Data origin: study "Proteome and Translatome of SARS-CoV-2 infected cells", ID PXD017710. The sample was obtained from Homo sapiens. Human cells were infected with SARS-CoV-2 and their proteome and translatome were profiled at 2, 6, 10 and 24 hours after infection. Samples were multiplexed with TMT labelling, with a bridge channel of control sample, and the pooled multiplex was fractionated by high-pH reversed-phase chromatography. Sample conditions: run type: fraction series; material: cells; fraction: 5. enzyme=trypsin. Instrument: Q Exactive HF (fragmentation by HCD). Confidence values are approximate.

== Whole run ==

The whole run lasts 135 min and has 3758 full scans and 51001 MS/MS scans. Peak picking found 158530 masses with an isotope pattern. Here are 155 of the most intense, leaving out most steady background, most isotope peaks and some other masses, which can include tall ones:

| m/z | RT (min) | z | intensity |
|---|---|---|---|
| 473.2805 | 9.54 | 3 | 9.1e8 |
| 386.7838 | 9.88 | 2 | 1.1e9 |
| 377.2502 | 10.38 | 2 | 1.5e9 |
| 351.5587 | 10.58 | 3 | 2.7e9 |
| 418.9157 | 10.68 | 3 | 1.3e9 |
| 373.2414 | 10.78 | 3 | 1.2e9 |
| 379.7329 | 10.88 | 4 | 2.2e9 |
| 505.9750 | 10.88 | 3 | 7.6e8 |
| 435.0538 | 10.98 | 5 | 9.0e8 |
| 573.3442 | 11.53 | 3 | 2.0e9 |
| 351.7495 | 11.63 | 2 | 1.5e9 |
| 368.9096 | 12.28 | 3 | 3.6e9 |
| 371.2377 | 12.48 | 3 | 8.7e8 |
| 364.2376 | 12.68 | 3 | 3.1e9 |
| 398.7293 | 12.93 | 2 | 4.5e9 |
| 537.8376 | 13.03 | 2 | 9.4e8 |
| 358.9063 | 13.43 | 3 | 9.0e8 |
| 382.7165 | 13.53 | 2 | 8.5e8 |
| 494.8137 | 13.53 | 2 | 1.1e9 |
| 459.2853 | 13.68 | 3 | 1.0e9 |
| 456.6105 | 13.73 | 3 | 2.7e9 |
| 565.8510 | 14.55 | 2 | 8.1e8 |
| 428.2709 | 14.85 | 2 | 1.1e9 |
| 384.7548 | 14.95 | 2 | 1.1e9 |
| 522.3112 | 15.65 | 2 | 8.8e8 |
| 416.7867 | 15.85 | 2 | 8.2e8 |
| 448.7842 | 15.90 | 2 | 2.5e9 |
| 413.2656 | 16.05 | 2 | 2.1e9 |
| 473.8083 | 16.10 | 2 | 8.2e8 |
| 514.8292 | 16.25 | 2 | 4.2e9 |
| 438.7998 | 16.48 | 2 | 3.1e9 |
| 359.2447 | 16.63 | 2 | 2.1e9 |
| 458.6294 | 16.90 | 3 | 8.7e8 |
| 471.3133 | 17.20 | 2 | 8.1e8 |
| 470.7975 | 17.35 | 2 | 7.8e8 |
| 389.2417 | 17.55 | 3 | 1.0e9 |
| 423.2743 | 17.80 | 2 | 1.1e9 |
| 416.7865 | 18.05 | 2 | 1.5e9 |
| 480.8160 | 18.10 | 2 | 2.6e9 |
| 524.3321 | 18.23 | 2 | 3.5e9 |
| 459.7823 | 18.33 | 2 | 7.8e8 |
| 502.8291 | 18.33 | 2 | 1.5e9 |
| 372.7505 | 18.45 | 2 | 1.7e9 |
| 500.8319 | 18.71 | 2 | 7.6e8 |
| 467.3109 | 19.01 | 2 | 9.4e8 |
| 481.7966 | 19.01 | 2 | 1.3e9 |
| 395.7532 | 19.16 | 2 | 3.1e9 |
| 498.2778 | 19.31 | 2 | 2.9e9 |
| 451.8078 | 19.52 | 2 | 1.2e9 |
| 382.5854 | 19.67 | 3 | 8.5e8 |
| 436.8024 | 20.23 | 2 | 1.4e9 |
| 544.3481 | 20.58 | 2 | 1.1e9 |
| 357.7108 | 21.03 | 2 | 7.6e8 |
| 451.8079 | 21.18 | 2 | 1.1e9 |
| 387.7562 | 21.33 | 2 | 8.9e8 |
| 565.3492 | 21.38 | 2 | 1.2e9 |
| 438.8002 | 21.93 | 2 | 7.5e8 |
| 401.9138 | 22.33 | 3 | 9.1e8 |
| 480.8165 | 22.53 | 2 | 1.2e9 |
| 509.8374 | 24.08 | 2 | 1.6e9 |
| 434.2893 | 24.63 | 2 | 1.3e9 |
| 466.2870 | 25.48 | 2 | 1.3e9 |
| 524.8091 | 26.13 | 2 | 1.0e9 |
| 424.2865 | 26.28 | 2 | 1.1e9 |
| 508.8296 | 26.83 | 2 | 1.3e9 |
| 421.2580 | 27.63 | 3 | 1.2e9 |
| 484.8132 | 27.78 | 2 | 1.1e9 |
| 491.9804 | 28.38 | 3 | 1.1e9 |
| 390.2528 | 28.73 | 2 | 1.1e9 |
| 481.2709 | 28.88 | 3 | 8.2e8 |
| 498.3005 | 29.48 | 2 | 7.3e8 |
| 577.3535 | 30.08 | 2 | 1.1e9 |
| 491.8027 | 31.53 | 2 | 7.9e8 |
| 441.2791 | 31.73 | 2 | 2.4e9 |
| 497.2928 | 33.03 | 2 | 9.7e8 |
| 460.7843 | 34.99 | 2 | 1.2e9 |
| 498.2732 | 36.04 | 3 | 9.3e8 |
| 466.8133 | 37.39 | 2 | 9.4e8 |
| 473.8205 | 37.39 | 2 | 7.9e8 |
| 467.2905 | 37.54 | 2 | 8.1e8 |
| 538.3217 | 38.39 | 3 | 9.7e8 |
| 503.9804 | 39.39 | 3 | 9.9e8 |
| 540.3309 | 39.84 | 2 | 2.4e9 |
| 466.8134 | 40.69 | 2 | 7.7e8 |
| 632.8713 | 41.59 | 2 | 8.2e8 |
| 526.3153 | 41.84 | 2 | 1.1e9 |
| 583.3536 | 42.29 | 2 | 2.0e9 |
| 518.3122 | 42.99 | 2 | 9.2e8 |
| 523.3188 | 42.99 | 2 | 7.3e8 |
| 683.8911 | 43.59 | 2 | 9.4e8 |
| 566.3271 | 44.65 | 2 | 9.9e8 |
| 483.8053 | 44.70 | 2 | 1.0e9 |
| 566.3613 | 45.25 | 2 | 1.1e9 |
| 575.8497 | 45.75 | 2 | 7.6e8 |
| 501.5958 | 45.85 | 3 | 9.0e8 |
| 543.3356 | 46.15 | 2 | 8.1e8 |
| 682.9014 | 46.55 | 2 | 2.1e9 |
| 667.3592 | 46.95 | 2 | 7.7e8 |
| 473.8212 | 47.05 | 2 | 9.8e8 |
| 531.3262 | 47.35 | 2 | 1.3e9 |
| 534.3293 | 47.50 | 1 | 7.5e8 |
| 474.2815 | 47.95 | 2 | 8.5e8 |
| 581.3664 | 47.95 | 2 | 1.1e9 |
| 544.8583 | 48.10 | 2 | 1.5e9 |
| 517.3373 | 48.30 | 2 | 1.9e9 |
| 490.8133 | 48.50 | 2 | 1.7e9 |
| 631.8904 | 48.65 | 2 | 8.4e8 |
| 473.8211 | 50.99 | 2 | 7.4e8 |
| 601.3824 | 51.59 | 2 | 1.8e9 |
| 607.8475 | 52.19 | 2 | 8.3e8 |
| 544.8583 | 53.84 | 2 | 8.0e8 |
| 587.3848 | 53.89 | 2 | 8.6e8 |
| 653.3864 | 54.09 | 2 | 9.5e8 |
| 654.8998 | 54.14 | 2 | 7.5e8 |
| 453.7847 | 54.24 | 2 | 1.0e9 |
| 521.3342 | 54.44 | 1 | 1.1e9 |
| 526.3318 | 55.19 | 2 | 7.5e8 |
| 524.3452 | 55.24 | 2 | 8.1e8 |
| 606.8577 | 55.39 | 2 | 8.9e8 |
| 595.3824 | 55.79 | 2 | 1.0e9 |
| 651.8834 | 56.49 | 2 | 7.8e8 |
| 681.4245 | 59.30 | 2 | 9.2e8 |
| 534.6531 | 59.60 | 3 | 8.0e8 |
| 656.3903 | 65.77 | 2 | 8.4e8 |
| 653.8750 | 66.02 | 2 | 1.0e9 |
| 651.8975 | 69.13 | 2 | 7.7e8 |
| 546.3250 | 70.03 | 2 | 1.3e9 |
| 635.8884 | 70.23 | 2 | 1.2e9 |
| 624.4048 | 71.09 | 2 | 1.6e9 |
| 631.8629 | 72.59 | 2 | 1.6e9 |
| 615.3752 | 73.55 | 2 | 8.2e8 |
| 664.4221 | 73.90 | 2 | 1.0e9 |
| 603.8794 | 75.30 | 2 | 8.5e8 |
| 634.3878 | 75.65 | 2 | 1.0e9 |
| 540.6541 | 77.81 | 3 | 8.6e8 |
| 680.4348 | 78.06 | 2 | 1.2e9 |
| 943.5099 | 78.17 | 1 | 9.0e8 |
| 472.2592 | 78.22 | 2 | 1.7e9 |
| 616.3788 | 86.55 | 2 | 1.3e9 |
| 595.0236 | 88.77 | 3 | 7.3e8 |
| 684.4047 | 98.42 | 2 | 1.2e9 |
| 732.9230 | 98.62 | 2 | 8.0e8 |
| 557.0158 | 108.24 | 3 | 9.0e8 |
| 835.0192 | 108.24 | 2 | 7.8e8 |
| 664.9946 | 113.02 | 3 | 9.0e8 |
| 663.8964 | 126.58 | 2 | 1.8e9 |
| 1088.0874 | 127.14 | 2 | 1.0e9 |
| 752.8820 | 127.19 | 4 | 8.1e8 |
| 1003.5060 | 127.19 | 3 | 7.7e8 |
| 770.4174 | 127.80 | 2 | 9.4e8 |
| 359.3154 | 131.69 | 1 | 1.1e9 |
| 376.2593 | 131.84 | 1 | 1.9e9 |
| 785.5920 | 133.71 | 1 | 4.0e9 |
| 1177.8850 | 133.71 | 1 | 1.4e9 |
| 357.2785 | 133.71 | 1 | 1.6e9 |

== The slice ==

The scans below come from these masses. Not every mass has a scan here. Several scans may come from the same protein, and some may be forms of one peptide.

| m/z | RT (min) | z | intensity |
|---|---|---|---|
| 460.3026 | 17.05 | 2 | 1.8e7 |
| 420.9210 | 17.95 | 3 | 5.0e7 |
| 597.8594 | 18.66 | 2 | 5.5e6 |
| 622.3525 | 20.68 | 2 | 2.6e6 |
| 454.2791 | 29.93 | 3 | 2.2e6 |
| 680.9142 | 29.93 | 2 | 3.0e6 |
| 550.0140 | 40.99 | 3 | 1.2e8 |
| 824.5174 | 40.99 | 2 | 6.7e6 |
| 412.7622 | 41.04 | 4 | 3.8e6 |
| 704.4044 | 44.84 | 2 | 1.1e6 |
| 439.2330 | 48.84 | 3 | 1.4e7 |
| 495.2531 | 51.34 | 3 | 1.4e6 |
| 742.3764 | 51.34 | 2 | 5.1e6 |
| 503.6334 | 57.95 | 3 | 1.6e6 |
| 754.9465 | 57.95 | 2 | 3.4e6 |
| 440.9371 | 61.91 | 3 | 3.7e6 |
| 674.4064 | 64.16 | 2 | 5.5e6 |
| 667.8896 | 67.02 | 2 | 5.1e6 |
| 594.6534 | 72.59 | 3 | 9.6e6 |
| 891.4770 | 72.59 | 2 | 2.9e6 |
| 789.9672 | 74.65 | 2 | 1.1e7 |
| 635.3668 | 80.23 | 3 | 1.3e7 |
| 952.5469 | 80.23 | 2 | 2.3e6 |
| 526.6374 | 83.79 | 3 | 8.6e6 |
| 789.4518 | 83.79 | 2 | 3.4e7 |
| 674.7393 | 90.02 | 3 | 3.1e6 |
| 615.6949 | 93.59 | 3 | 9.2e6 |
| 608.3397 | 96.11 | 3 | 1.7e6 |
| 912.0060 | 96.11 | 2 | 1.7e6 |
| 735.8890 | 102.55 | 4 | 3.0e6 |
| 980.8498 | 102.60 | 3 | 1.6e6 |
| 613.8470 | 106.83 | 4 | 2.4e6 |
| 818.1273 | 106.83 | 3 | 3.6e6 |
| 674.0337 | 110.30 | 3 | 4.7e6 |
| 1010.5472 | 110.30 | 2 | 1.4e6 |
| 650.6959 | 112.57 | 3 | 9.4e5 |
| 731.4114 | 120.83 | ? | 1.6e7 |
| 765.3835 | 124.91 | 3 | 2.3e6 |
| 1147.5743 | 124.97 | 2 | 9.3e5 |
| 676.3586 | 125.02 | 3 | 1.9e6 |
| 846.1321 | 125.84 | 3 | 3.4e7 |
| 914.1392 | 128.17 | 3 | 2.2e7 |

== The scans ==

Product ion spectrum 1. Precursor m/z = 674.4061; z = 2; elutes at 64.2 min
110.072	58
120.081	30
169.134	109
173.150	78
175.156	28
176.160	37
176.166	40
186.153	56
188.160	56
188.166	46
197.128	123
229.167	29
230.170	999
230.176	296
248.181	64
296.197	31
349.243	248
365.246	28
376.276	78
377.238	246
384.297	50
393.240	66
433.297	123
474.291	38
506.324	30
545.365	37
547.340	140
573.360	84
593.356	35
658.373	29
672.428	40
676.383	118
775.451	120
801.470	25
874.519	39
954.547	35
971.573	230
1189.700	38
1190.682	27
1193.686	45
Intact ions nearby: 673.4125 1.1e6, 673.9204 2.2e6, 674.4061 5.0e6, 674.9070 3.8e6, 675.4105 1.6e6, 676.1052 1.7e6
Possible identities:
1) (tmt)-FPVVENGK(tmt) (prob. 0.99)
Source protein: Membrane cofactor protein (CD46, P15529)
What each peak is:
  120.081 immonium F
  169.134 internal PV-CO
  197.128 internal PV
  230.170 cleaved tag
  296.197 internal PVV
  349.243 a1
  376.276 y1
  377.238 b1
  433.297 y2
  474.291 b2
  545.365 a3
  547.340 y3
  573.360 b3
  658.373 y4-H2O
  672.428 b4
  676.383 y4
  775.451 y5
  801.470 b5
  874.519 y6
  954.547 y7-NH3
  971.573 y7

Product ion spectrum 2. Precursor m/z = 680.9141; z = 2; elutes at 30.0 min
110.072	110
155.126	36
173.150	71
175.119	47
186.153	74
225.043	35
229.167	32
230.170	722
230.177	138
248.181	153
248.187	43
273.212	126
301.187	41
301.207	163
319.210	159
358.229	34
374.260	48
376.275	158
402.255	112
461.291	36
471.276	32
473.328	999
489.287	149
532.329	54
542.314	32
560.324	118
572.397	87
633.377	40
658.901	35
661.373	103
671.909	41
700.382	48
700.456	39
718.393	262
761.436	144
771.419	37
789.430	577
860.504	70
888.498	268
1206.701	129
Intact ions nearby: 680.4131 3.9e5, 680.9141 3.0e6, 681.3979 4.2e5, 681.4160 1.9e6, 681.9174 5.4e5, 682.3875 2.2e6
Possible identities:
1) (tmt)-ATSATGAVPK(tmt) (prob. 0.99)
Source protein: Armadillo repeat-containing X-linked protein 2 (ARMCX2, Q7L311)
What each peak is:
  230.170 cleaved tag
  273.212 a1
  301.207 b1
  374.260 a2
  376.275 y1
  402.255 b2
  461.291 a3
  471.276 b3-H2O
  473.328 y2
  489.287 b3
  532.329 a4
  542.314 b4-H2O
  560.324 b4
  572.397 y3
  633.377 a5
  661.373 b5
  671.909 precursor-H2O++
  700.382 b6-H2O
  700.456 y5
  718.393 b6
  761.436 a7
  771.419 b7-H2O
  789.430 b7
  860.504 a8
  888.498 b8

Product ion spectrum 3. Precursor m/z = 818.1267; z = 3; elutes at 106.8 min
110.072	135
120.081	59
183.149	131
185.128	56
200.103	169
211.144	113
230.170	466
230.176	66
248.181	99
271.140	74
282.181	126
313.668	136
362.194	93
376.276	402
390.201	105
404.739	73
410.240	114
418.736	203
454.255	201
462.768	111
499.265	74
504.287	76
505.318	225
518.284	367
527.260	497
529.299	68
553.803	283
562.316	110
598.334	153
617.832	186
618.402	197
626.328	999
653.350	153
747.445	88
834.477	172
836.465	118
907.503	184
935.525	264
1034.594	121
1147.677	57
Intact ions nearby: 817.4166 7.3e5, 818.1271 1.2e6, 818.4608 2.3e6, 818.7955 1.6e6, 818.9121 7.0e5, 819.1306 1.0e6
Possible identities:
1) (tmt)-C(cam)HVPLAQAQALVTSELEK(tmt) (prob. 0.99)
Source protein: Protein FAM136A (FAM136A, Q96C01)
What each peak is:
  110.072 immonium H
  183.149 internal PL-CO
  185.128 internal LA
  200.103 internal AQ
  211.144 internal PL
  230.170 cleaved tag
  271.140 internal AQA
  282.181 internal PLA
  313.668 b3++
  362.194 b4++
  376.276 y1
  390.201 b1
  410.240 internal PLAQ
  418.736 b5++
  454.255 b6++
  499.265 a2
  505.318 y2
  518.284 b7++
  527.260 b2
  553.803 b8++
  598.334 a3
  617.832 b9++
  618.402 y3
  626.328 b3
  653.350 b10++
  747.445 y4
  834.477 y5
  836.465 b5
  907.503 b6
  935.525 y6
  1034.594 y7
  1147.677 y8

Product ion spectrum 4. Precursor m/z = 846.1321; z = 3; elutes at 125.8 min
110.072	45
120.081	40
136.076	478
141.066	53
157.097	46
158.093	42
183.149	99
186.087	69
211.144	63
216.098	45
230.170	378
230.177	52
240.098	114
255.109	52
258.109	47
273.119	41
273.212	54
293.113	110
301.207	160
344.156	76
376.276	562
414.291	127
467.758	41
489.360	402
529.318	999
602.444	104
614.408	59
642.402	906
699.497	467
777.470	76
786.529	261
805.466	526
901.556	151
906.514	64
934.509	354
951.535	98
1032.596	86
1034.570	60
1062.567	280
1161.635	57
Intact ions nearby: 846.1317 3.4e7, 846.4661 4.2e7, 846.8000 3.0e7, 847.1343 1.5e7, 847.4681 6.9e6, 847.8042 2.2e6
Possible identities:
1) (tmt)-AIDIYEQVGTNAMDSPLLK(tmt) (prob. 0.99)
Source protein: Alpha-soluble NSF attachment protein (NAPA, P54920)
What each peak is:
  136.076 immonium Y
  157.097 internal VG
  158.093 internal NA-CO
  183.149 internal PL-CO
  186.087 internal NA
  211.144 internal PL
  216.098 internal TN
  230.170 cleaved tag
  240.098 internal EQ-H2O
  255.109 internal GTN-H2O
  258.109 internal EQ
  273.119 internal GTN
  273.212 a1
  293.113 internal YE
  301.207 b1
  344.156 internal GTNA
  376.276 y1
  414.291 b2
  489.360 y2
  529.318 b3
  602.444 y3
  614.408 a4
  642.402 b4
  699.497 y4
  777.470 a5
  786.529 y5
  805.466 b5
  901.556 y6
  906.514 a6
  934.509 b6
  1032.596 y7
  1034.570 a7
  1062.567 b7
  1161.635 b8

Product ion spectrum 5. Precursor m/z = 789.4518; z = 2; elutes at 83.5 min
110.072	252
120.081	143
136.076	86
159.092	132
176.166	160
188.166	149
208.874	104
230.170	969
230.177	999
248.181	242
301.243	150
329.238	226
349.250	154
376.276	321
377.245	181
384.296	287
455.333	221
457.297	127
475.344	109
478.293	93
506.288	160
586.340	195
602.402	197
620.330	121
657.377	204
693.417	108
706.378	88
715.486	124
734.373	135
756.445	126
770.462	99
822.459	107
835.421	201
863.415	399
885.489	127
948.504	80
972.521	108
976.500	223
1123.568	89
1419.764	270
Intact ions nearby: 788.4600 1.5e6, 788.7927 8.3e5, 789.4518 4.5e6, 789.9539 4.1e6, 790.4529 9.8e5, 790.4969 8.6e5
Possible identities:
1) (tmt)-VQEAVESMVK(tmt) (prob. 0.99)
Source protein: Protein FAM136A (FAM136A, Q96C01)
What each peak is:
  230.170 cleaved tag
  301.243 a1
  329.238 b1
  376.276 y1
  457.297 b2
  475.344 y2
  586.340 b3
  657.377 b4
  693.417 y4
  756.445 b5
  822.459 y5
  885.489 b6
  972.521 b7

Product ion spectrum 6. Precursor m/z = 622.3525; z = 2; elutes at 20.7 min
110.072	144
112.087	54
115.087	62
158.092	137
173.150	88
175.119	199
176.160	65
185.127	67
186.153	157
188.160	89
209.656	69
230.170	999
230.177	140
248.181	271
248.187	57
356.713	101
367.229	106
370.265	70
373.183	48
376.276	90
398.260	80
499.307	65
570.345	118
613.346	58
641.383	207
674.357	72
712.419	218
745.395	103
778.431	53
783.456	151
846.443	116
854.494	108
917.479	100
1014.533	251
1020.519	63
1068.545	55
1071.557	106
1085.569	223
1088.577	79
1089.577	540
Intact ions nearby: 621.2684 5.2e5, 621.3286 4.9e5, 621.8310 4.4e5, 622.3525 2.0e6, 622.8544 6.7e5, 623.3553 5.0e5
Possible identities:
1) (tmt)-PATAAAAAAGSR (prob. 0.99)
Source protein: ATP-dependent RNA helicase DHX29 (DHX29, Q7Z478)
What each peak is:
  112.087 immonium R-NH3
  158.092 y1-NH3
  175.119 y1
  230.170 cleaved tag
  370.265 a2
  373.183 y4-NH3
  398.260 b2
  499.307 b3
  570.345 b4
  613.346 precursor-H2O++
  641.383 b5
  674.357 y8
  712.419 b6
  745.395 y9
  783.456 b7
  846.443 y10
  854.494 b8
  917.479 y11

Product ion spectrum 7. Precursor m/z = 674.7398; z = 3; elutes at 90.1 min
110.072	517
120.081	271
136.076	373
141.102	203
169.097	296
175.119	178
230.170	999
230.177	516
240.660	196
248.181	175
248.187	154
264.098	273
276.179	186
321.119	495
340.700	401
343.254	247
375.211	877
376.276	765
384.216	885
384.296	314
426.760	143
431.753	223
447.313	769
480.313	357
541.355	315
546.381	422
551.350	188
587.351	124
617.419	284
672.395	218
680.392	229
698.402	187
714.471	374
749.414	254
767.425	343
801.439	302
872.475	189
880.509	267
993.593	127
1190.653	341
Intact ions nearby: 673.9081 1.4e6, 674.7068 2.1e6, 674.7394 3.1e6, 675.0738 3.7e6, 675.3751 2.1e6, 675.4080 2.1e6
Possible identities:
1) (tmt)-IHAESLLLDSPAVAK(tmt) (prob. 0.99)
Source protein: Oxysterol-binding protein-related protein 3 (OSBPL3, Q9H4L5)
What each peak is:
  110.072 immonium H
  141.102 internal PA-CO
  169.097 internal PA
  230.170 cleaved tag
  240.660 b2++
  276.179 b3++
  340.700 b4++
  343.254 b1
  375.211 b5-H2O++
  376.276 y1
  384.216 b5++
  431.753 b6-H2O++
  447.313 y2
  480.313 b2
  546.381 y3
  551.350 b3
  617.419 y4
  680.392 b4
  714.471 y5
  749.414 b5-H2O
  767.425 b5
  880.509 b6
  993.593 b7

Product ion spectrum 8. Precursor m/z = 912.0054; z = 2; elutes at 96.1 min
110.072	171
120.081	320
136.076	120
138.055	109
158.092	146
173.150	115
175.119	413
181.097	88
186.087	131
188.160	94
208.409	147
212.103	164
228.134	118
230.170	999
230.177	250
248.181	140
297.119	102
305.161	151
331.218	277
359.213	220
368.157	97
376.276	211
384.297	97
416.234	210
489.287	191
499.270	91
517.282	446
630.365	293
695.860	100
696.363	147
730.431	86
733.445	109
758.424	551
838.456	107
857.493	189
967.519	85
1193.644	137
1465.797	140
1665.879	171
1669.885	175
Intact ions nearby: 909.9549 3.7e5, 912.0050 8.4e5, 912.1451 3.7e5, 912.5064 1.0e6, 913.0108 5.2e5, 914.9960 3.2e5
Possible identities:
1) (tmt)-EGTIQVQGQALFFR (prob. 0.99)
Source protein: Putative protein-lysine deacylase ABHD14B (ABHD14B, Q96IU4)
What each peak is:
  120.081 immonium F
  158.092 y1-NH3
  175.119 y1
  186.087 internal QG
  228.134 internal QV
  230.170 cleaved tag
  305.161 y2-NH3
  331.218 a1
  359.213 b1
  416.234 b2
  489.287 a3
  499.270 b3-H2O
  517.282 b3
  630.365 b4
  730.431 a5
  758.424 b5
  838.456 y7
  857.493 b6
  1193.644 y10

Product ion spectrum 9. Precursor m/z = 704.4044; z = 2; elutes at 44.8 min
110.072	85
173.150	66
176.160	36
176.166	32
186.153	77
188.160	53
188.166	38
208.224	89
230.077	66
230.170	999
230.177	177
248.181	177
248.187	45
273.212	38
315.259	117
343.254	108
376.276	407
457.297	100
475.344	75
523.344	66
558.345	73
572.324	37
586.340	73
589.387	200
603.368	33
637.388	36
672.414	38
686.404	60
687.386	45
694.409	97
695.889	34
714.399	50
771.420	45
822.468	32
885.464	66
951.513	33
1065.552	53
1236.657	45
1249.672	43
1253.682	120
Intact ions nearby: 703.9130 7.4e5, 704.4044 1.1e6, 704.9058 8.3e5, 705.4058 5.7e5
Possible identities:
1) (tmt)-LNEQGNFK(tmt) (prob. 0.99)
Source protein: E3 ubiquitin-protein ligase RBBP6 (RBBP6, Q7Z6E9)
What each peak is:
  230.170 cleaved tag
  315.259 a1
  343.254 b1
  376.276 y1
  457.297 b2
  523.344 y2
  558.345 a3
  586.340 b3
  637.388 y3
  686.404 a4
  694.409 y4
  695.889 precursor-NH3++
  714.399 b4
  771.420 b5
  822.468 y5
  885.464 b6
  951.513 y6
  1065.552 y7

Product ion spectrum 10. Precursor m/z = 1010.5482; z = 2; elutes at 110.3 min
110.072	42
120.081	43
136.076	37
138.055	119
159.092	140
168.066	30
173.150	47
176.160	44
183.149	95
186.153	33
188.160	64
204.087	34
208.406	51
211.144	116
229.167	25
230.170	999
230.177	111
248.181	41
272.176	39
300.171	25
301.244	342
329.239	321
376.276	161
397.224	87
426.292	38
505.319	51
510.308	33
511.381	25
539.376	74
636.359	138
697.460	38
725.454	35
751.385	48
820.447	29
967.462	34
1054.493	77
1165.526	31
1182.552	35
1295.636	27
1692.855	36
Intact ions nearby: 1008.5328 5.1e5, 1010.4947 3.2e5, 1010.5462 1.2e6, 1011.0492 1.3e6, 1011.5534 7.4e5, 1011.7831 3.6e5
Possible identities:
1) (tmt)-VPLWLQSSEDMEK(tmt) (prob. 0.99)
Source protein: Oxysterol-binding protein-related protein 3 (OSBPL3, Q9H4L5)
What each peak is:
  159.092 immonium W
  183.149 internal PL-CO
  211.144 internal PL
  230.170 cleaved tag
  272.176 internal LW-CO
  300.171 internal LW
  301.244 a1
  329.239 b1
  376.276 y1
  397.224 internal PLW
  426.292 b2
  505.319 y2
  510.308 internal PLWL
  511.381 a3
  539.376 b3
  636.359 y3
  697.460 a4
  725.454 b4
  751.385 y4
  967.462 y6
  1054.493 y7
  1165.526 y8-NH3
  1182.552 y8
  1295.636 y9

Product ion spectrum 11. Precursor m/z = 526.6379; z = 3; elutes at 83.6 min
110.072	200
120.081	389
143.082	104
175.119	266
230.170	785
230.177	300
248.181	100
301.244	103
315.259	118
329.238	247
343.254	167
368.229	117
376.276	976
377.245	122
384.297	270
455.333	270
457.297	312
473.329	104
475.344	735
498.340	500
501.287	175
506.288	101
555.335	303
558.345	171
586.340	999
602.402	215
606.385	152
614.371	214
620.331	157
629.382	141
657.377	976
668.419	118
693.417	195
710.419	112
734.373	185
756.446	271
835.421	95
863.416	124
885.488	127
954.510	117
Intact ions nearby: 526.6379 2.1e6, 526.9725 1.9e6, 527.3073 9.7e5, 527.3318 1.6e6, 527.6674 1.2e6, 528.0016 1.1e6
Same neutral mass as scan 5, at another charge and at about the same time. Shared peaks include that scan's b2, b3, b4, b5, b6, y1, y2 and y4.
Possible identities:
1) (tmt)-VQEAVESMVK(tmt) (prob. 0.99)
Source protein: Protein FAM136A (FAM136A, Q96C01)
What each peak is:
  230.170 cleaved tag
  301.244 a1
  329.238 b1
  376.276 y1
  457.297 b2
  475.344 y2
  558.345 a3
  586.340 b3
  606.385 y3
  629.382 a4
  657.377 b4
  693.417 y4
  756.446 b5
  885.488 b6
  954.510 b7-H2O

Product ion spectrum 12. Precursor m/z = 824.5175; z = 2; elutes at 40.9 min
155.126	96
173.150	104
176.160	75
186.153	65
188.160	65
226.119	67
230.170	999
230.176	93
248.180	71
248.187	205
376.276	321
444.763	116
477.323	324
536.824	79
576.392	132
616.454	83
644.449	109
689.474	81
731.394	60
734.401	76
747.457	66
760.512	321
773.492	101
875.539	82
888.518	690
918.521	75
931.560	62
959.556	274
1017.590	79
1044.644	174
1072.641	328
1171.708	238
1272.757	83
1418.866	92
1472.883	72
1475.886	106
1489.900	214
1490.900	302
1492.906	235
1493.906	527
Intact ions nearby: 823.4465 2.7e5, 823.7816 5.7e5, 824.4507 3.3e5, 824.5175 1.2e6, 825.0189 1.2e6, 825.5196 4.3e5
Possible identities:
1) (tmt)-GK(tmt)EDALVTK(tmt) (prob. 0.99)
Source protein: rRNA 2'-O-methyltransferase fibrillarin (FBL, P22087)
What each peak is:
  230.170 cleaved tag
  376.276 y1
  444.763 b4++
  477.323 y2
  536.824 b6++
  576.392 y3
  616.454 a2
  644.449 b2
  689.474 y4
  760.512 y5
  773.492 b3
  875.539 y6
  888.518 b4
  931.560 a5
  959.556 b5
  1044.644 a6
  1072.641 b6
  1171.708 b7
  1272.757 b8

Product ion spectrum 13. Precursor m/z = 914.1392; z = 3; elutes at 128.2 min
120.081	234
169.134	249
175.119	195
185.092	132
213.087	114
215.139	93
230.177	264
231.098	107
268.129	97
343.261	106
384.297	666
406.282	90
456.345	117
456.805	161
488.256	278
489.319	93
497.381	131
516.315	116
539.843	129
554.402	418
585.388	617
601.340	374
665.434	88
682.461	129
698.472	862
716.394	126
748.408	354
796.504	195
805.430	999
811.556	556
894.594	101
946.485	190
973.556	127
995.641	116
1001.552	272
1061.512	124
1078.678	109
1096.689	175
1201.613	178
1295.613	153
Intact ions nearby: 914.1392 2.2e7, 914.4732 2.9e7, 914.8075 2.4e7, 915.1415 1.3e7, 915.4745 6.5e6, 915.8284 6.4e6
Possible identities:
1) (tmt)-EEIFGPVMSILSFDTEAEVLER (prob. 0.99)
Source protein: 4-trimethylaminobutyraldehyde dehydrogenase (ALDH9A1, P49189)
What each peak is:
  120.081 immonium F
  175.119 y1
  488.256 b2
  516.315 y4
  601.340 b3
  716.394 y6
  748.408 b4
  805.430 b5
  946.485 y8
  973.556 a7
  1001.552 b7
  1061.512 y9
  1201.613 b9-H2O
  1295.613 y11

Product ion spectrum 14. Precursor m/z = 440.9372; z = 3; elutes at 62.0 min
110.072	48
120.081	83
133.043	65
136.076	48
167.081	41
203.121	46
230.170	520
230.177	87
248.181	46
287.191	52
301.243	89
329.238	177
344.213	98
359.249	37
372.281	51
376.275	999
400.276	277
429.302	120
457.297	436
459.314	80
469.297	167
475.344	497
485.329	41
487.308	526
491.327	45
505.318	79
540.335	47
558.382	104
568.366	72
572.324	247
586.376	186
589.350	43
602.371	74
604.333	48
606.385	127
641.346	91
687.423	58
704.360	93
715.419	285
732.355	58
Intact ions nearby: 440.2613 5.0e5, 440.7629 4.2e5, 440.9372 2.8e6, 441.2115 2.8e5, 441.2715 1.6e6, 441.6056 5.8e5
Possible identities:
1) (tmt)-VASVEMVK(tmt) (prob. 0.99)
Source protein: Asparagine synthetase [glutamine-hydrolyzing] (ASNS, P08243)
What each peak is:
  230.170 cleaved tag
  301.243 a1
  329.238 b1
  359.249 y1-NH3
  372.281 a2
  376.275 y1
  400.276 b2
  459.314 a3
  469.297 b3-H2O
  475.344 y2
  487.308 b3
  558.382 a4
  568.366 b4-H2O
  586.376 b4
  606.385 y3
  687.423 a5
  715.419 b5

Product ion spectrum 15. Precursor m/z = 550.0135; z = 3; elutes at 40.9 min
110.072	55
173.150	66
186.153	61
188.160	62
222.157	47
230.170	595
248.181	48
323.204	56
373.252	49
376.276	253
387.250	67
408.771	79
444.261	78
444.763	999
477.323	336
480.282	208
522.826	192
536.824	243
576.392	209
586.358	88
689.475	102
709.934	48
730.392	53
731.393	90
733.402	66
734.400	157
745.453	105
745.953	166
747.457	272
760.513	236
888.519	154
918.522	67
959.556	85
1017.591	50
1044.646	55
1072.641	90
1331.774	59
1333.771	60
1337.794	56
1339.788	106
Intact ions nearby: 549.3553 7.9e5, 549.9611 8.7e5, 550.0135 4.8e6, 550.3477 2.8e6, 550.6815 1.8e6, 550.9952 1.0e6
Same neutral mass as scan 12, in a different charge state and at about the same time. Shared peaks include scan 12's b5, b6, b6++, y1, y2, y3, y4 and y5.
Possible identities:
1) (tmt)-GK(tmt)EDALVTK(tmt) (prob. 0.99)
Source protein: rRNA 2'-O-methyltransferase fibrillarin (FBL, P22087)
What each peak is:
  230.170 cleaved tag
  376.276 y1
  387.250 b3++
  444.763 b4++
  477.323 y2
  480.282 b5++
  536.824 b6++
  576.392 y3
  586.358 b7++
  689.475 y4
  760.513 y5
  888.519 b4
  959.556 b5
  1044.646 a6
  1072.641 b6

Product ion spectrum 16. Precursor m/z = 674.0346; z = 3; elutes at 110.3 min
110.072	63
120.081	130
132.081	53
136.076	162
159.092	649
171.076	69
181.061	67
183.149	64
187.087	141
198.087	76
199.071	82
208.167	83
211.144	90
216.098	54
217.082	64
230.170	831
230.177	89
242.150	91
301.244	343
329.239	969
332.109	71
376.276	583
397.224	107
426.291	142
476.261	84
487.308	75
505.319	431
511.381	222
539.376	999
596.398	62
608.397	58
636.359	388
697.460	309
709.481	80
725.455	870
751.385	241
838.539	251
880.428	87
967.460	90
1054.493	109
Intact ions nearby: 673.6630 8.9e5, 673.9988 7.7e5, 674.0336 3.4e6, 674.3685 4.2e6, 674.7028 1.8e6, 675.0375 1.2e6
The same neutral mass as scan 10, at another charge and at about the same time. Shared peaks include scan 10's b3, b4, y1, y2, y3, y4, y6 and y7.
Possible identities:
1) (tmt)-VPLWLQSSEDMEK(tmt) (prob. 0.99)
Source protein: Oxysterol-binding protein-related protein 3 (OSBPL3, Q9H4L5)
What each peak is:
  159.092 immonium W
  183.149 internal PL-CO
  198.087 internal QS-H2O
  199.071 internal SE-H2O
  211.144 internal PL
  216.098 internal QS
  217.082 internal SE
  230.170 cleaved tag
  242.150 internal LQ
  301.244 a1
  329.239 b1
  332.109 internal SED
  376.276 y1
  397.224 internal PLW
  426.291 b2
  487.308 y2-H2O
  505.319 y2
  511.381 a3
  539.376 b3
  636.359 y3
  697.460 a4
  725.455 b4
  751.385 y4
  838.539 b5
  880.428 y5
  967.460 y6
  1054.493 y7

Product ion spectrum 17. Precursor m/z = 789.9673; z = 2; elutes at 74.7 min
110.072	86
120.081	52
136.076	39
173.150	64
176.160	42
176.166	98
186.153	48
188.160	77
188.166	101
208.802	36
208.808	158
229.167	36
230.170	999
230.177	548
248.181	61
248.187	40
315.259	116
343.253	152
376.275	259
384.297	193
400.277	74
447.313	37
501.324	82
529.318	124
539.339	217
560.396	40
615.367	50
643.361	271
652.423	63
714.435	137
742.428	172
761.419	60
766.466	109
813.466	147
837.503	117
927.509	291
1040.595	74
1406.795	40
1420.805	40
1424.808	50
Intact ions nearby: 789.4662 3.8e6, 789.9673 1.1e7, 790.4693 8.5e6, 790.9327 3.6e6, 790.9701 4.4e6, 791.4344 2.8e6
Possible identities:
1) (tmt)-LGENVANIYK(tmt) (prob. 0.99)
Source protein: F-box only protein 7 (FBXO7, Q9Y3I1)
What each peak is:
  136.076 immonium Y
  230.170 cleaved tag
  315.259 a1
  343.253 b1
  376.275 y1
  400.277 b2
  501.324 a3
  529.318 b3
  539.339 y2
  615.367 a4
  643.361 b4
  652.423 y3
  714.435 a5
  742.428 b5
  766.466 y4
  813.466 b6
  837.503 y5
  927.509 b7
  1040.595 b8

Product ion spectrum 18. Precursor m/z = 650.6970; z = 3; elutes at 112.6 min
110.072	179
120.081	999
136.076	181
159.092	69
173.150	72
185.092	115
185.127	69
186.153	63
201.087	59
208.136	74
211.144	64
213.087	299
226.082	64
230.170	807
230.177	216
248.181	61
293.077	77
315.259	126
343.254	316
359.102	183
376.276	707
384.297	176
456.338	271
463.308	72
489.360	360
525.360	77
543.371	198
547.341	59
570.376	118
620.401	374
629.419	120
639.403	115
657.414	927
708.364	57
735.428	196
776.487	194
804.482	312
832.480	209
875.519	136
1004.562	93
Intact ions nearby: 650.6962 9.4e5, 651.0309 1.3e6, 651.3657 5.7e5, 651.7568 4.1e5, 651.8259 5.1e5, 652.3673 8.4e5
Possible identities:
1) (tmt)-ILSNFAENPDMLK(tmt) (prob. 0.99)
Source protein: Armadillo repeat-containing X-linked protein 2 (ARMCX2, Q7L311)
What each peak is:
  120.081 immonium F
  185.092 internal PD-CO
  201.087 internal AE
  213.087 internal PD
  230.170 cleaved tag
  315.259 a1
  343.254 b1
  376.276 y1
  456.338 b2
  489.360 y2
  525.360 b3-H2O
  543.371 b3
  620.401 y3
  629.419 a4
  639.403 b4-H2O
  657.414 b4
  735.428 y4
  776.487 a5
  804.482 b5
  832.480 y5
  875.519 b6
  1004.562 b7

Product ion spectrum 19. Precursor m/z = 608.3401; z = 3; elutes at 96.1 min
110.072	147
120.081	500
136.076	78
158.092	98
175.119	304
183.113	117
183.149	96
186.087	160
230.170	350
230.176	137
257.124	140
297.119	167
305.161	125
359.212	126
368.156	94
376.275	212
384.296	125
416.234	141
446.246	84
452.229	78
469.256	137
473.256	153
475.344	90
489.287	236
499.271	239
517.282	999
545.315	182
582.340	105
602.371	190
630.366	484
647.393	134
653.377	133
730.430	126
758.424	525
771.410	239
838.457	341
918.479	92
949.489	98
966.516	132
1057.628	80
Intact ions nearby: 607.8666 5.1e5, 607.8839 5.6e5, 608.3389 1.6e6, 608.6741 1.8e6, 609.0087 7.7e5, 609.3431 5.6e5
The same neutral mass as scan 8, at another charge and at about the same time. The peaks in common include that scan's b1, b2, b3, b4, b5, y1 and y7.
Possible identities:
1) (tmt)-EGTIQVQGQALFFR (prob. 0.99)
Source protein: Putative protein-lysine deacylase ABHD14B (ABHD14B, Q96IU4)
What each peak is:
  120.081 immonium F
  158.092 y1-NH3
  175.119 y1
  186.087 internal QG
  230.170 cleaved tag
  257.124 internal GQA
  305.161 y2-NH3
  359.212 b1
  416.234 b2
  452.229 y3-NH3
  469.256 y3
  489.287 a3
  499.271 b3-H2O
  517.282 b3
  582.340 y4
  602.371 a4
  630.366 b4
  653.377 y5
  730.430 a5
  758.424 b5
  838.457 y7
  949.489 y8-NH3
  966.516 y8

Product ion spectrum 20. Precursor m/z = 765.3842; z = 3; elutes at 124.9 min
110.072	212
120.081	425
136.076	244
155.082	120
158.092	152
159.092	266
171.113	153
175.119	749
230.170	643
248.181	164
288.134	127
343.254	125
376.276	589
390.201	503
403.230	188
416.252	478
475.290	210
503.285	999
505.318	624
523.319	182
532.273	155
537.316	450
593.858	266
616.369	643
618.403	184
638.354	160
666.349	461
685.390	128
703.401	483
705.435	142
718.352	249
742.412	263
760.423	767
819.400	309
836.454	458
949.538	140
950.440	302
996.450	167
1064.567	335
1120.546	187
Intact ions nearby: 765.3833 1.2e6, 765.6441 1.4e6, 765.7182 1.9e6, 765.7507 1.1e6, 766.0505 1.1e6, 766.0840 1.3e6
Possible identities:
1) (tmt)-C(cam)LLSGPTSEGLMTWELDR (prob. 0.99)
Source protein: GPI-anchor transamidase component PIGS (PIGS, Q96S52)
What each peak is:
  155.082 internal GP
  158.092 y1-NH3
  159.092 immonium W
  171.113 internal GL
  175.119 y1
  230.170 cleaved tag
  288.134 internal TW
  390.201 b1
  403.230 y3
  475.290 a2
  503.285 b2
  532.273 y4
  616.369 b3
  685.390 b4-H2O
  703.401 b4
  718.352 y5
  742.412 b5-H2O
  760.423 b5
  819.400 y6
  950.440 y7
  1120.546 y9

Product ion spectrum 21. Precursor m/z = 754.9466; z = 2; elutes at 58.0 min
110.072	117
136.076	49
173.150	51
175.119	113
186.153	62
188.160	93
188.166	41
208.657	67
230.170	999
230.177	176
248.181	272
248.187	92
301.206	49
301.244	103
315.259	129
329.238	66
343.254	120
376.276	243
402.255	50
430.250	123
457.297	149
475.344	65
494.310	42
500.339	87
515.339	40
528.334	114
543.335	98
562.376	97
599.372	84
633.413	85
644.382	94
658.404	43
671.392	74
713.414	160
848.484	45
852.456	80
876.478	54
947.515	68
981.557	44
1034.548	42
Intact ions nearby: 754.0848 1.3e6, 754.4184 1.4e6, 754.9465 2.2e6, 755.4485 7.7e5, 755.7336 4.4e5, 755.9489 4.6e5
Possible identities:
1) (tmt)-INAANYASVK(tmt) (prob. 0.99)
Source protein: Putative protein-lysine deacylase ABHD14B (ABHD14B, Q96IU4)
What each peak is:
  136.076 immonium Y
  230.170 cleaved tag
  315.259 a1
  343.254 b1
  376.276 y1
  457.297 b2
  475.344 y2
  500.339 a3
  528.334 b3
  562.376 y3
  599.372 b4
  633.413 y4
  713.414 b5
  848.484 a6
  876.478 b6
  947.515 b7
  981.557 y7
  1034.548 b8

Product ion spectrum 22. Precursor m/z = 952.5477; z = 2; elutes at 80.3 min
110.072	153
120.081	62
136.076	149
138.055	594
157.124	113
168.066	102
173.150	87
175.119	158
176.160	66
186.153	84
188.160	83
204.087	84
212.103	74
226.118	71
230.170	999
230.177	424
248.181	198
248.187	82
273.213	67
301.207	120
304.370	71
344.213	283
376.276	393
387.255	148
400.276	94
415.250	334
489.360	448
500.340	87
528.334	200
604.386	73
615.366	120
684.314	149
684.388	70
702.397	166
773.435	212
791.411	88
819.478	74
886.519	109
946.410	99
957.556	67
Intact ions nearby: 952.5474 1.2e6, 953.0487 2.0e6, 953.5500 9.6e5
Possible identities:
1) (tmt)-NALSSALAQNTDLK(tmt) (prob. 0.99)
Source protein: Oxysterol-binding protein-related protein 3 (OSBPL3, Q9H4L5)
What each peak is:
  230.170 cleaved tag
  344.213 b1
  376.276 y1
  387.255 a2
  415.250 b2
  489.360 y2
  500.340 a3
  528.334 b3
  604.386 y3
  615.366 b4
  684.388 b5-H2O
  702.397 b5
  773.435 b6
  819.478 y5
  886.519 b7
  957.556 b8

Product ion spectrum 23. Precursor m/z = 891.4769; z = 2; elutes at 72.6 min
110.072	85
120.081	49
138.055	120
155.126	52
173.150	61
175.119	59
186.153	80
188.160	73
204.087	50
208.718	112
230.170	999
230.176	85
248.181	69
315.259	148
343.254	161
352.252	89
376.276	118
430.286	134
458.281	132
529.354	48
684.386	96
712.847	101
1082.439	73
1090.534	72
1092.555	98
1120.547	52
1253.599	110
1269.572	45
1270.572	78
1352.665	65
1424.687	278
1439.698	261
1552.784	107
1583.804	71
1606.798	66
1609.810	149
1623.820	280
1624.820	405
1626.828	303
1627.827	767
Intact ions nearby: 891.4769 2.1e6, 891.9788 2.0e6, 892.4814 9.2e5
Possible identities:
1) (tmt)-ISVYYNEATGGK(tmt) and a sodium ion in place of a proton (+21.982 Da), position not fixed by the fragments (prob. 0.90)
Source protein: Tubulin beta chain (TUBB, P07437)
What each peak is:
  230.170 cleaved tag
  315.259 a1
  343.254 b1
  376.276 y1
  430.286 b2
  529.354 b3
  1090.534 y8
  1092.555 a7
  1120.547 b7
  1253.599 y9
  1352.665 y10
  1439.698 y11

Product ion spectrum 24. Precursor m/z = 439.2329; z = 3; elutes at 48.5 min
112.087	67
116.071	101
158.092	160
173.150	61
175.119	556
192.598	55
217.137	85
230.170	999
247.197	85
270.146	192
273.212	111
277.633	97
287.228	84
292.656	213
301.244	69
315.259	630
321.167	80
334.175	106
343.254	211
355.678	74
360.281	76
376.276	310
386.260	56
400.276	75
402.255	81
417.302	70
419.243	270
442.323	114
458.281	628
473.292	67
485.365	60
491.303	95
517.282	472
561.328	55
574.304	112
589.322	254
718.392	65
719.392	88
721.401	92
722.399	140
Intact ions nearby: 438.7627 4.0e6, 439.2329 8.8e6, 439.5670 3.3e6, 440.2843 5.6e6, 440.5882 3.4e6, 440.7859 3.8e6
Possible identities: unassigned

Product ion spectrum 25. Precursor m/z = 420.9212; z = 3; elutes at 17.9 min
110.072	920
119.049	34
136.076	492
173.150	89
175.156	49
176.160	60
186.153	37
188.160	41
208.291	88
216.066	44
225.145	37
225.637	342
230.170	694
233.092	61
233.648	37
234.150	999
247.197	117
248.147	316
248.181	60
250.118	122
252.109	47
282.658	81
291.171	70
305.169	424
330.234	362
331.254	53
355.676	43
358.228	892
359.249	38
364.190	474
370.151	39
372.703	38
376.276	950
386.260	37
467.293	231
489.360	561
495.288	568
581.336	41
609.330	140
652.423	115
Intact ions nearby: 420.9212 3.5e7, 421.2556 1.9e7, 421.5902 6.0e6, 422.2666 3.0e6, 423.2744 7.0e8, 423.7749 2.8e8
Possible identities: not identified

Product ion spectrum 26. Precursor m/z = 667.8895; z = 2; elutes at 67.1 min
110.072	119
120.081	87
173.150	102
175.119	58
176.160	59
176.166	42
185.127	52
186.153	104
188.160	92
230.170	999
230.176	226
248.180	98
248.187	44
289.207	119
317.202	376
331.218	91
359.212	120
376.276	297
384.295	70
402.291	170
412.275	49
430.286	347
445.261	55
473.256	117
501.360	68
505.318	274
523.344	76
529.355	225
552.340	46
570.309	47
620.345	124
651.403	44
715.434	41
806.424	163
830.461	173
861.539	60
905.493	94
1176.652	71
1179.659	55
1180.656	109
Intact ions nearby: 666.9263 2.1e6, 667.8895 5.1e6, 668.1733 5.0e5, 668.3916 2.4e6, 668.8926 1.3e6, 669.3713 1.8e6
Possible identities:
1) (tmt)-SIVWDEK(tmt) (prob. 0.99)
Source protein: Protein transport protein Sec16A (SEC16A, O15027)
What each peak is:
  230.170 cleaved tag
  289.207 a1
  317.202 b1
  376.276 y1
  402.291 a2
  412.275 b2-H2O
  430.286 b2
  501.360 a3
  505.318 y2
  529.355 b3
  620.345 y3
  715.434 b4
  806.424 y4
  830.461 b5
  905.493 y5

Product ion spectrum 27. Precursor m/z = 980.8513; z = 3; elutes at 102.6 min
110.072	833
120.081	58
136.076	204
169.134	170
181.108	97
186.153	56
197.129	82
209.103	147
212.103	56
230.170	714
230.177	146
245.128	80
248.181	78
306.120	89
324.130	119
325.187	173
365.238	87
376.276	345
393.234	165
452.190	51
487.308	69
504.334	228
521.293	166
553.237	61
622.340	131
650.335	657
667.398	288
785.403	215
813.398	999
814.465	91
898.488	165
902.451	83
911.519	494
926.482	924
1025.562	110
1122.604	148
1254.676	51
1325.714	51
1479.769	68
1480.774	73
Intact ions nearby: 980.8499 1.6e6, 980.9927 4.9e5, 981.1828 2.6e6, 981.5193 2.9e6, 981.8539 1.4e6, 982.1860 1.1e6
Possible identities:
1) (tmt)-YQEYIPVQTGAHADLNPFYQK(tmt) (prob. 0.99)
Source protein: ATP-dependent RNA helicase DHX29 (DHX29, Q7Z478)
What each peak is:
  110.072 immonium H
  120.081 immonium F
  136.076 immonium Y
  169.134 internal PV-CO
  181.108 internal AH-CO
  197.129 internal PV
  209.103 internal AH
  212.103 internal NP
  230.170 cleaved tag
  245.128 internal PF
  324.130 internal HAD
  325.187 internal PVQ
  365.238 a1
  376.276 y1
  393.234 b1
  487.308 y2-NH3
  504.334 y2
  521.293 b2
  622.340 a3
  650.335 b3
  667.398 y3
  785.403 a4
  813.398 b4
  814.465 y4
  898.488 a5
  911.519 y5
  926.482 b5
  1025.562 y6
  1122.604 b7
  1479.769 b11
  1480.774 b11 isotope

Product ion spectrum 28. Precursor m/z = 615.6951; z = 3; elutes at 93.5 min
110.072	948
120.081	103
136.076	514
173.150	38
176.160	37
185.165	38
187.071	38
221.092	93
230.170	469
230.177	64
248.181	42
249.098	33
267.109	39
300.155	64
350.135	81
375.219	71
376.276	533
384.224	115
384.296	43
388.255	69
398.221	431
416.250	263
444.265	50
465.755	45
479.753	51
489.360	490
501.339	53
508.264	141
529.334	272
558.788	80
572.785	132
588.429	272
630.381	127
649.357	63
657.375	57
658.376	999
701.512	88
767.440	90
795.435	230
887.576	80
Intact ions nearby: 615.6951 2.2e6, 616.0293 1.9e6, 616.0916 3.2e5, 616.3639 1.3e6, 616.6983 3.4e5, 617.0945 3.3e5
Possible identities:
1) (tmt)-WIEHYGEIVIK(tmt) (prob. 0.99)
Source protein: Oxysterol-binding protein-related protein 3 (OSBPL3, Q9H4L5)
What each peak is:
  110.072 immonium H
  136.076 immonium Y
  187.071 internal GE
  221.092 internal YG
  230.170 cleaved tag
  249.098 internal EH-H2O
  267.109 internal EH
  300.155 internal GEI
  350.135 internal YGE
  376.276 y1
  388.255 a1
  398.221 b4++
  416.250 b1
  479.753 b5++
  489.360 y2
  501.339 a2
  508.264 b6++
  529.334 b2
  572.785 b7++
  588.429 y3
  630.381 a3
  658.376 b3
  701.512 y4
  767.440 a4
  795.435 b4
  887.576 y6

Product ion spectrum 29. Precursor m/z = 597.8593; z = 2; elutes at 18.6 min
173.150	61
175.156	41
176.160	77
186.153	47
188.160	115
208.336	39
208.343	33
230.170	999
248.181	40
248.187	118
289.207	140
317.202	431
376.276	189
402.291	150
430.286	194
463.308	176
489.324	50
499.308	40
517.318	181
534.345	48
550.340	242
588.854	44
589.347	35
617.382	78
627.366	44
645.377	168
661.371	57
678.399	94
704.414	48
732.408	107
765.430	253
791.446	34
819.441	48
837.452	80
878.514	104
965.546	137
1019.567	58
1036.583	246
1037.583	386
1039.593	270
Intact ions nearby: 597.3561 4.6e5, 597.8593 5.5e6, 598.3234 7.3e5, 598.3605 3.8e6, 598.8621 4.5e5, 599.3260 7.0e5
Possible identities:
1) (tmt)-SLSQSSK(tmt) (prob. 0.99)
Source protein: E3 ubiquitin-protein ligase RBBP6 (RBBP6, Q7Z6E9)
What each peak is:
  230.170 cleaved tag
  289.207 a1
  317.202 b1
  376.276 y1
  402.291 a2
  430.286 b2
  463.308 y2
  489.324 a3
  499.308 b3-H2O
  517.318 b3
  550.340 y3
  588.854 precursor-H2O++
  589.347 precursor-NH3++
  617.382 a4
  627.366 b4-H2O
  645.377 b4
  661.371 y4-NH3
  678.399 y4
  704.414 a5
  732.408 b5
  765.430 y5
  791.446 a6
  819.441 b6
  878.514 y6

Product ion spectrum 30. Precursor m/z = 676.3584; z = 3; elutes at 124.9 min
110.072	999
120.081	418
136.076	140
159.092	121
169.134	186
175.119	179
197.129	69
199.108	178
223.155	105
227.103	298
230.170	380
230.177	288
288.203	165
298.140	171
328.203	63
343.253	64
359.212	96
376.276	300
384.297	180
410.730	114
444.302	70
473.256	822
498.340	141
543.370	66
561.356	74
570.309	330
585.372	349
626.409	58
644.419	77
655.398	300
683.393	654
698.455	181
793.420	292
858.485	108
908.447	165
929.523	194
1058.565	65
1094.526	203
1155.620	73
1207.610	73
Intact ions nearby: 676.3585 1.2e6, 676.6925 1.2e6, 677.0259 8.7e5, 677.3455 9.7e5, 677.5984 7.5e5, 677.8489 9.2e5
Possible identities:
1) (tmt)-ENPIHIWDAFTGELR (prob. 0.99)
Source protein: Telomerase Cajal body protein 1 (WRAP53, Q9BUR4)
What each peak is:
  110.072 immonium H
  120.081 immonium F
  159.092 immonium W
  175.119 y1
  230.170 cleaved tag
  288.203 y2
  359.212 b1
  410.730 b5++
  473.256 b2
  570.309 b3
  655.398 a4
  683.393 b4
  793.420 y7
  908.447 y8
  1094.526 y9
  1207.610 y10

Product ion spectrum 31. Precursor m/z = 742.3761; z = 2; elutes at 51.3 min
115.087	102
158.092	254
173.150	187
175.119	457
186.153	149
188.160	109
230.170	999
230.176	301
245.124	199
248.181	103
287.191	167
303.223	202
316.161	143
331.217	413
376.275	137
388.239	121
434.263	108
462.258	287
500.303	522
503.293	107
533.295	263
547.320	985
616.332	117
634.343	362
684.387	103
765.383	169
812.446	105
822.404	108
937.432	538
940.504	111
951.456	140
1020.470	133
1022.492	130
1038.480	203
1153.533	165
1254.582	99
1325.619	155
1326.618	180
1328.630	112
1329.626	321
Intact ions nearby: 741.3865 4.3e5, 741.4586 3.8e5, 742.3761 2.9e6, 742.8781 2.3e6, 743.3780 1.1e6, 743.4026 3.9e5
Possible identities:
1) (tmt)-TMATMGDTLASR (prob. 0.99)
Source protein: Protein transport protein Sec16A (SEC16A, O15027)
What each peak is:
  158.092 y1-NH3
  175.119 y1
  230.170 cleaved tag
  245.124 y2-NH3
  303.223 a1
  316.161 y3-NH3
  331.217 b1
  434.263 a2
  462.258 b2
  533.295 b3
  547.320 y5
  616.332 b4-H2O
  634.343 b4
  765.383 b5
  822.404 b6
  937.432 b7
  951.456 y9
  1020.470 b8-H2O
  1022.492 y10
  1038.480 b8
  1153.533 y11

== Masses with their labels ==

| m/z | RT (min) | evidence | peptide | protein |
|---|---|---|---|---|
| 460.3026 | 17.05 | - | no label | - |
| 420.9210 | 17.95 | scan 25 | no label | - |
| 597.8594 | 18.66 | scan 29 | (tmt)-SLSQSSK(tmt) | RBBP6 |
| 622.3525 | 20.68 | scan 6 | (tmt)-PATAAAAAAGSR | DHX29 |
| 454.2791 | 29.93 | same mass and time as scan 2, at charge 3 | (tmt)-ATSATGAVPK(tmt) | ARMCX2 |
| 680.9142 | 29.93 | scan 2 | (tmt)-ATSATGAVPK(tmt) | ARMCX2 |
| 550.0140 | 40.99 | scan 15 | (tmt)-GK(tmt)EDALVTK(tmt) | FBL |
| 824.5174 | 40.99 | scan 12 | (tmt)-GK(tmt)EDALVTK(tmt) | FBL |
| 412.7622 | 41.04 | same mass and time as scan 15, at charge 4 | (tmt)-GK(tmt)EDALVTK(tmt) | FBL |
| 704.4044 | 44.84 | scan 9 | (tmt)-LNEQGNFK(tmt) | RBBP6 |
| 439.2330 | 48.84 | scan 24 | no label | - |
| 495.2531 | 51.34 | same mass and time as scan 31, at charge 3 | (tmt)-TMATMGDTLASR | SEC16A |
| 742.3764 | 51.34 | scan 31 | (tmt)-TMATMGDTLASR | SEC16A |
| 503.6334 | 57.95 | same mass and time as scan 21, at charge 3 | (tmt)-INAANYASVK(tmt) | ABHD14B |
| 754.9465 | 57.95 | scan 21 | (tmt)-INAANYASVK(tmt) | ABHD14B |
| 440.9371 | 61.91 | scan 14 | (tmt)-VASVEMVK(tmt) | ASNS |
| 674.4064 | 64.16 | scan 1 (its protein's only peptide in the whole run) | (tmt)-FPVVENGK(tmt) | CD46 (rests on one peptide) |
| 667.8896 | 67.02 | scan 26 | (tmt)-SIVWDEK(tmt) | SEC16A |
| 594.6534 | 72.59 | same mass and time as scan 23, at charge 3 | (tmt)-ISVYYNEATGGK(tmt) with a sodium ion in place of a proton (+21.982 Da); the site is not settled | TUBB |
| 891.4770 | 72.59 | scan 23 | (tmt)-ISVYYNEATGGK(tmt) with a sodium ion in place of a proton (+21.982 Da); the site is not settled | TUBB |
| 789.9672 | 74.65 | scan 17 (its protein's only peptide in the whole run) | (tmt)-LGENVANIYK(tmt) | FBXO7 (rests on one peptide) |
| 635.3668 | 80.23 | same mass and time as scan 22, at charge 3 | (tmt)-NALSSALAQNTDLK(tmt) | OSBPL3 |
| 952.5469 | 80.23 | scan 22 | (tmt)-NALSSALAQNTDLK(tmt) | OSBPL3 |
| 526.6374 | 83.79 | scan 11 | (tmt)-VQEAVESMVK(tmt) | FAM136A |
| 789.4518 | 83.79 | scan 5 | (tmt)-VQEAVESMVK(tmt) | FAM136A |
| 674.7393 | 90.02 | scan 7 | (tmt)-IHAESLLLDSPAVAK(tmt) | OSBPL3 |
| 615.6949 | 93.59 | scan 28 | (tmt)-WIEHYGEIVIK(tmt) | OSBPL3 |
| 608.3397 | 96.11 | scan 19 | (tmt)-EGTIQVQGQALFFR | ABHD14B |
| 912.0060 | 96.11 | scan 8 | (tmt)-EGTIQVQGQALFFR | ABHD14B |
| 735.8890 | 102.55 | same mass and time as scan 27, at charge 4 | (tmt)-YQEYIPVQTGAHADLNPFYQK(tmt) | DHX29 |
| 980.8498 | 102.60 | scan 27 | (tmt)-YQEYIPVQTGAHADLNPFYQK(tmt) | DHX29 |
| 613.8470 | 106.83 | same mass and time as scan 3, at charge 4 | (tmt)-C(cam)HVPLAQAQALVTSELEK(tmt) | FAM136A |
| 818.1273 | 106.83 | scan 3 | (tmt)-C(cam)HVPLAQAQALVTSELEK(tmt) | FAM136A |
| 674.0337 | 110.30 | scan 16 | (tmt)-VPLWLQSSEDMEK(tmt) | OSBPL3 |
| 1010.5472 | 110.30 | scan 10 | (tmt)-VPLWLQSSEDMEK(tmt) | OSBPL3 |
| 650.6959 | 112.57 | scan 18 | (tmt)-ILSNFAENPDMLK(tmt) | ARMCX2 |
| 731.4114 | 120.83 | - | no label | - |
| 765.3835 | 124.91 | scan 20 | (tmt)-C(cam)LLSGPTSEGLMTWELDR | PIGS |
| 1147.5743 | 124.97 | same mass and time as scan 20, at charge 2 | (tmt)-C(cam)LLSGPTSEGLMTWELDR | PIGS |
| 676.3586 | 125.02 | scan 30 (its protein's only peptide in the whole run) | (tmt)-ENPIHIWDAFTGELR | WRAP53 (rests on one peptide) |
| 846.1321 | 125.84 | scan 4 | (tmt)-AIDIYEQVGTNAMDSPLLK(tmt) | NAPA |
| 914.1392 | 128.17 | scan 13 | (tmt)-EEIFGPVMSILSFDTEAEVLER | ALDH9A1 |

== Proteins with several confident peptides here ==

- Scans 2 and 18: 2 peptides of Armadillo repeat-containing X-linked protein 2 (ARMCX2, Q7L311). These scans cover residues 271-280 and 531-543 of its 632 residues.
- Scans 3, 5 and 11: 2 peptides of Protein FAM136A (FAM136A, Q96C01). These scans cover residues 9-18 and 57-74 of its 138 residues.
- Scans 6 and 27: 2 peptides of ATP-dependent RNA helicase DHX29 (DHX29, Q7Z478). These scans cover residues 45-56 and 808-828 of its 1369 residues.
- Scans 7, 10, 16, 22 and 28: 4 peptides of Oxysterol-binding protein-related protein 3 (OSBPL3, Q9H4L5). These scans cover residues 209-221, 382-395, 401-415 and 699-709 of its 887 residues.
- Scans 8, 19 and 21: 2 peptides of Putative protein-lysine deacylase ABHD14B (ABHD14B, Q96IU4). These scans cover residues 9-22 and 142-151 of its 210 residues.
- Scans 9 and 29: 2 peptides of E3 ubiquitin-protein ligase RBBP6 (RBBP6, Q7Z6E9). These scans cover residues 1434-1448 of its 1792 residues.
- Scans 26 and 31: 2 peptides of Protein transport protein Sec16A (SEC16A, O15027). These scans cover residues 1722-1733 and 2130-2136 of its 2357 residues.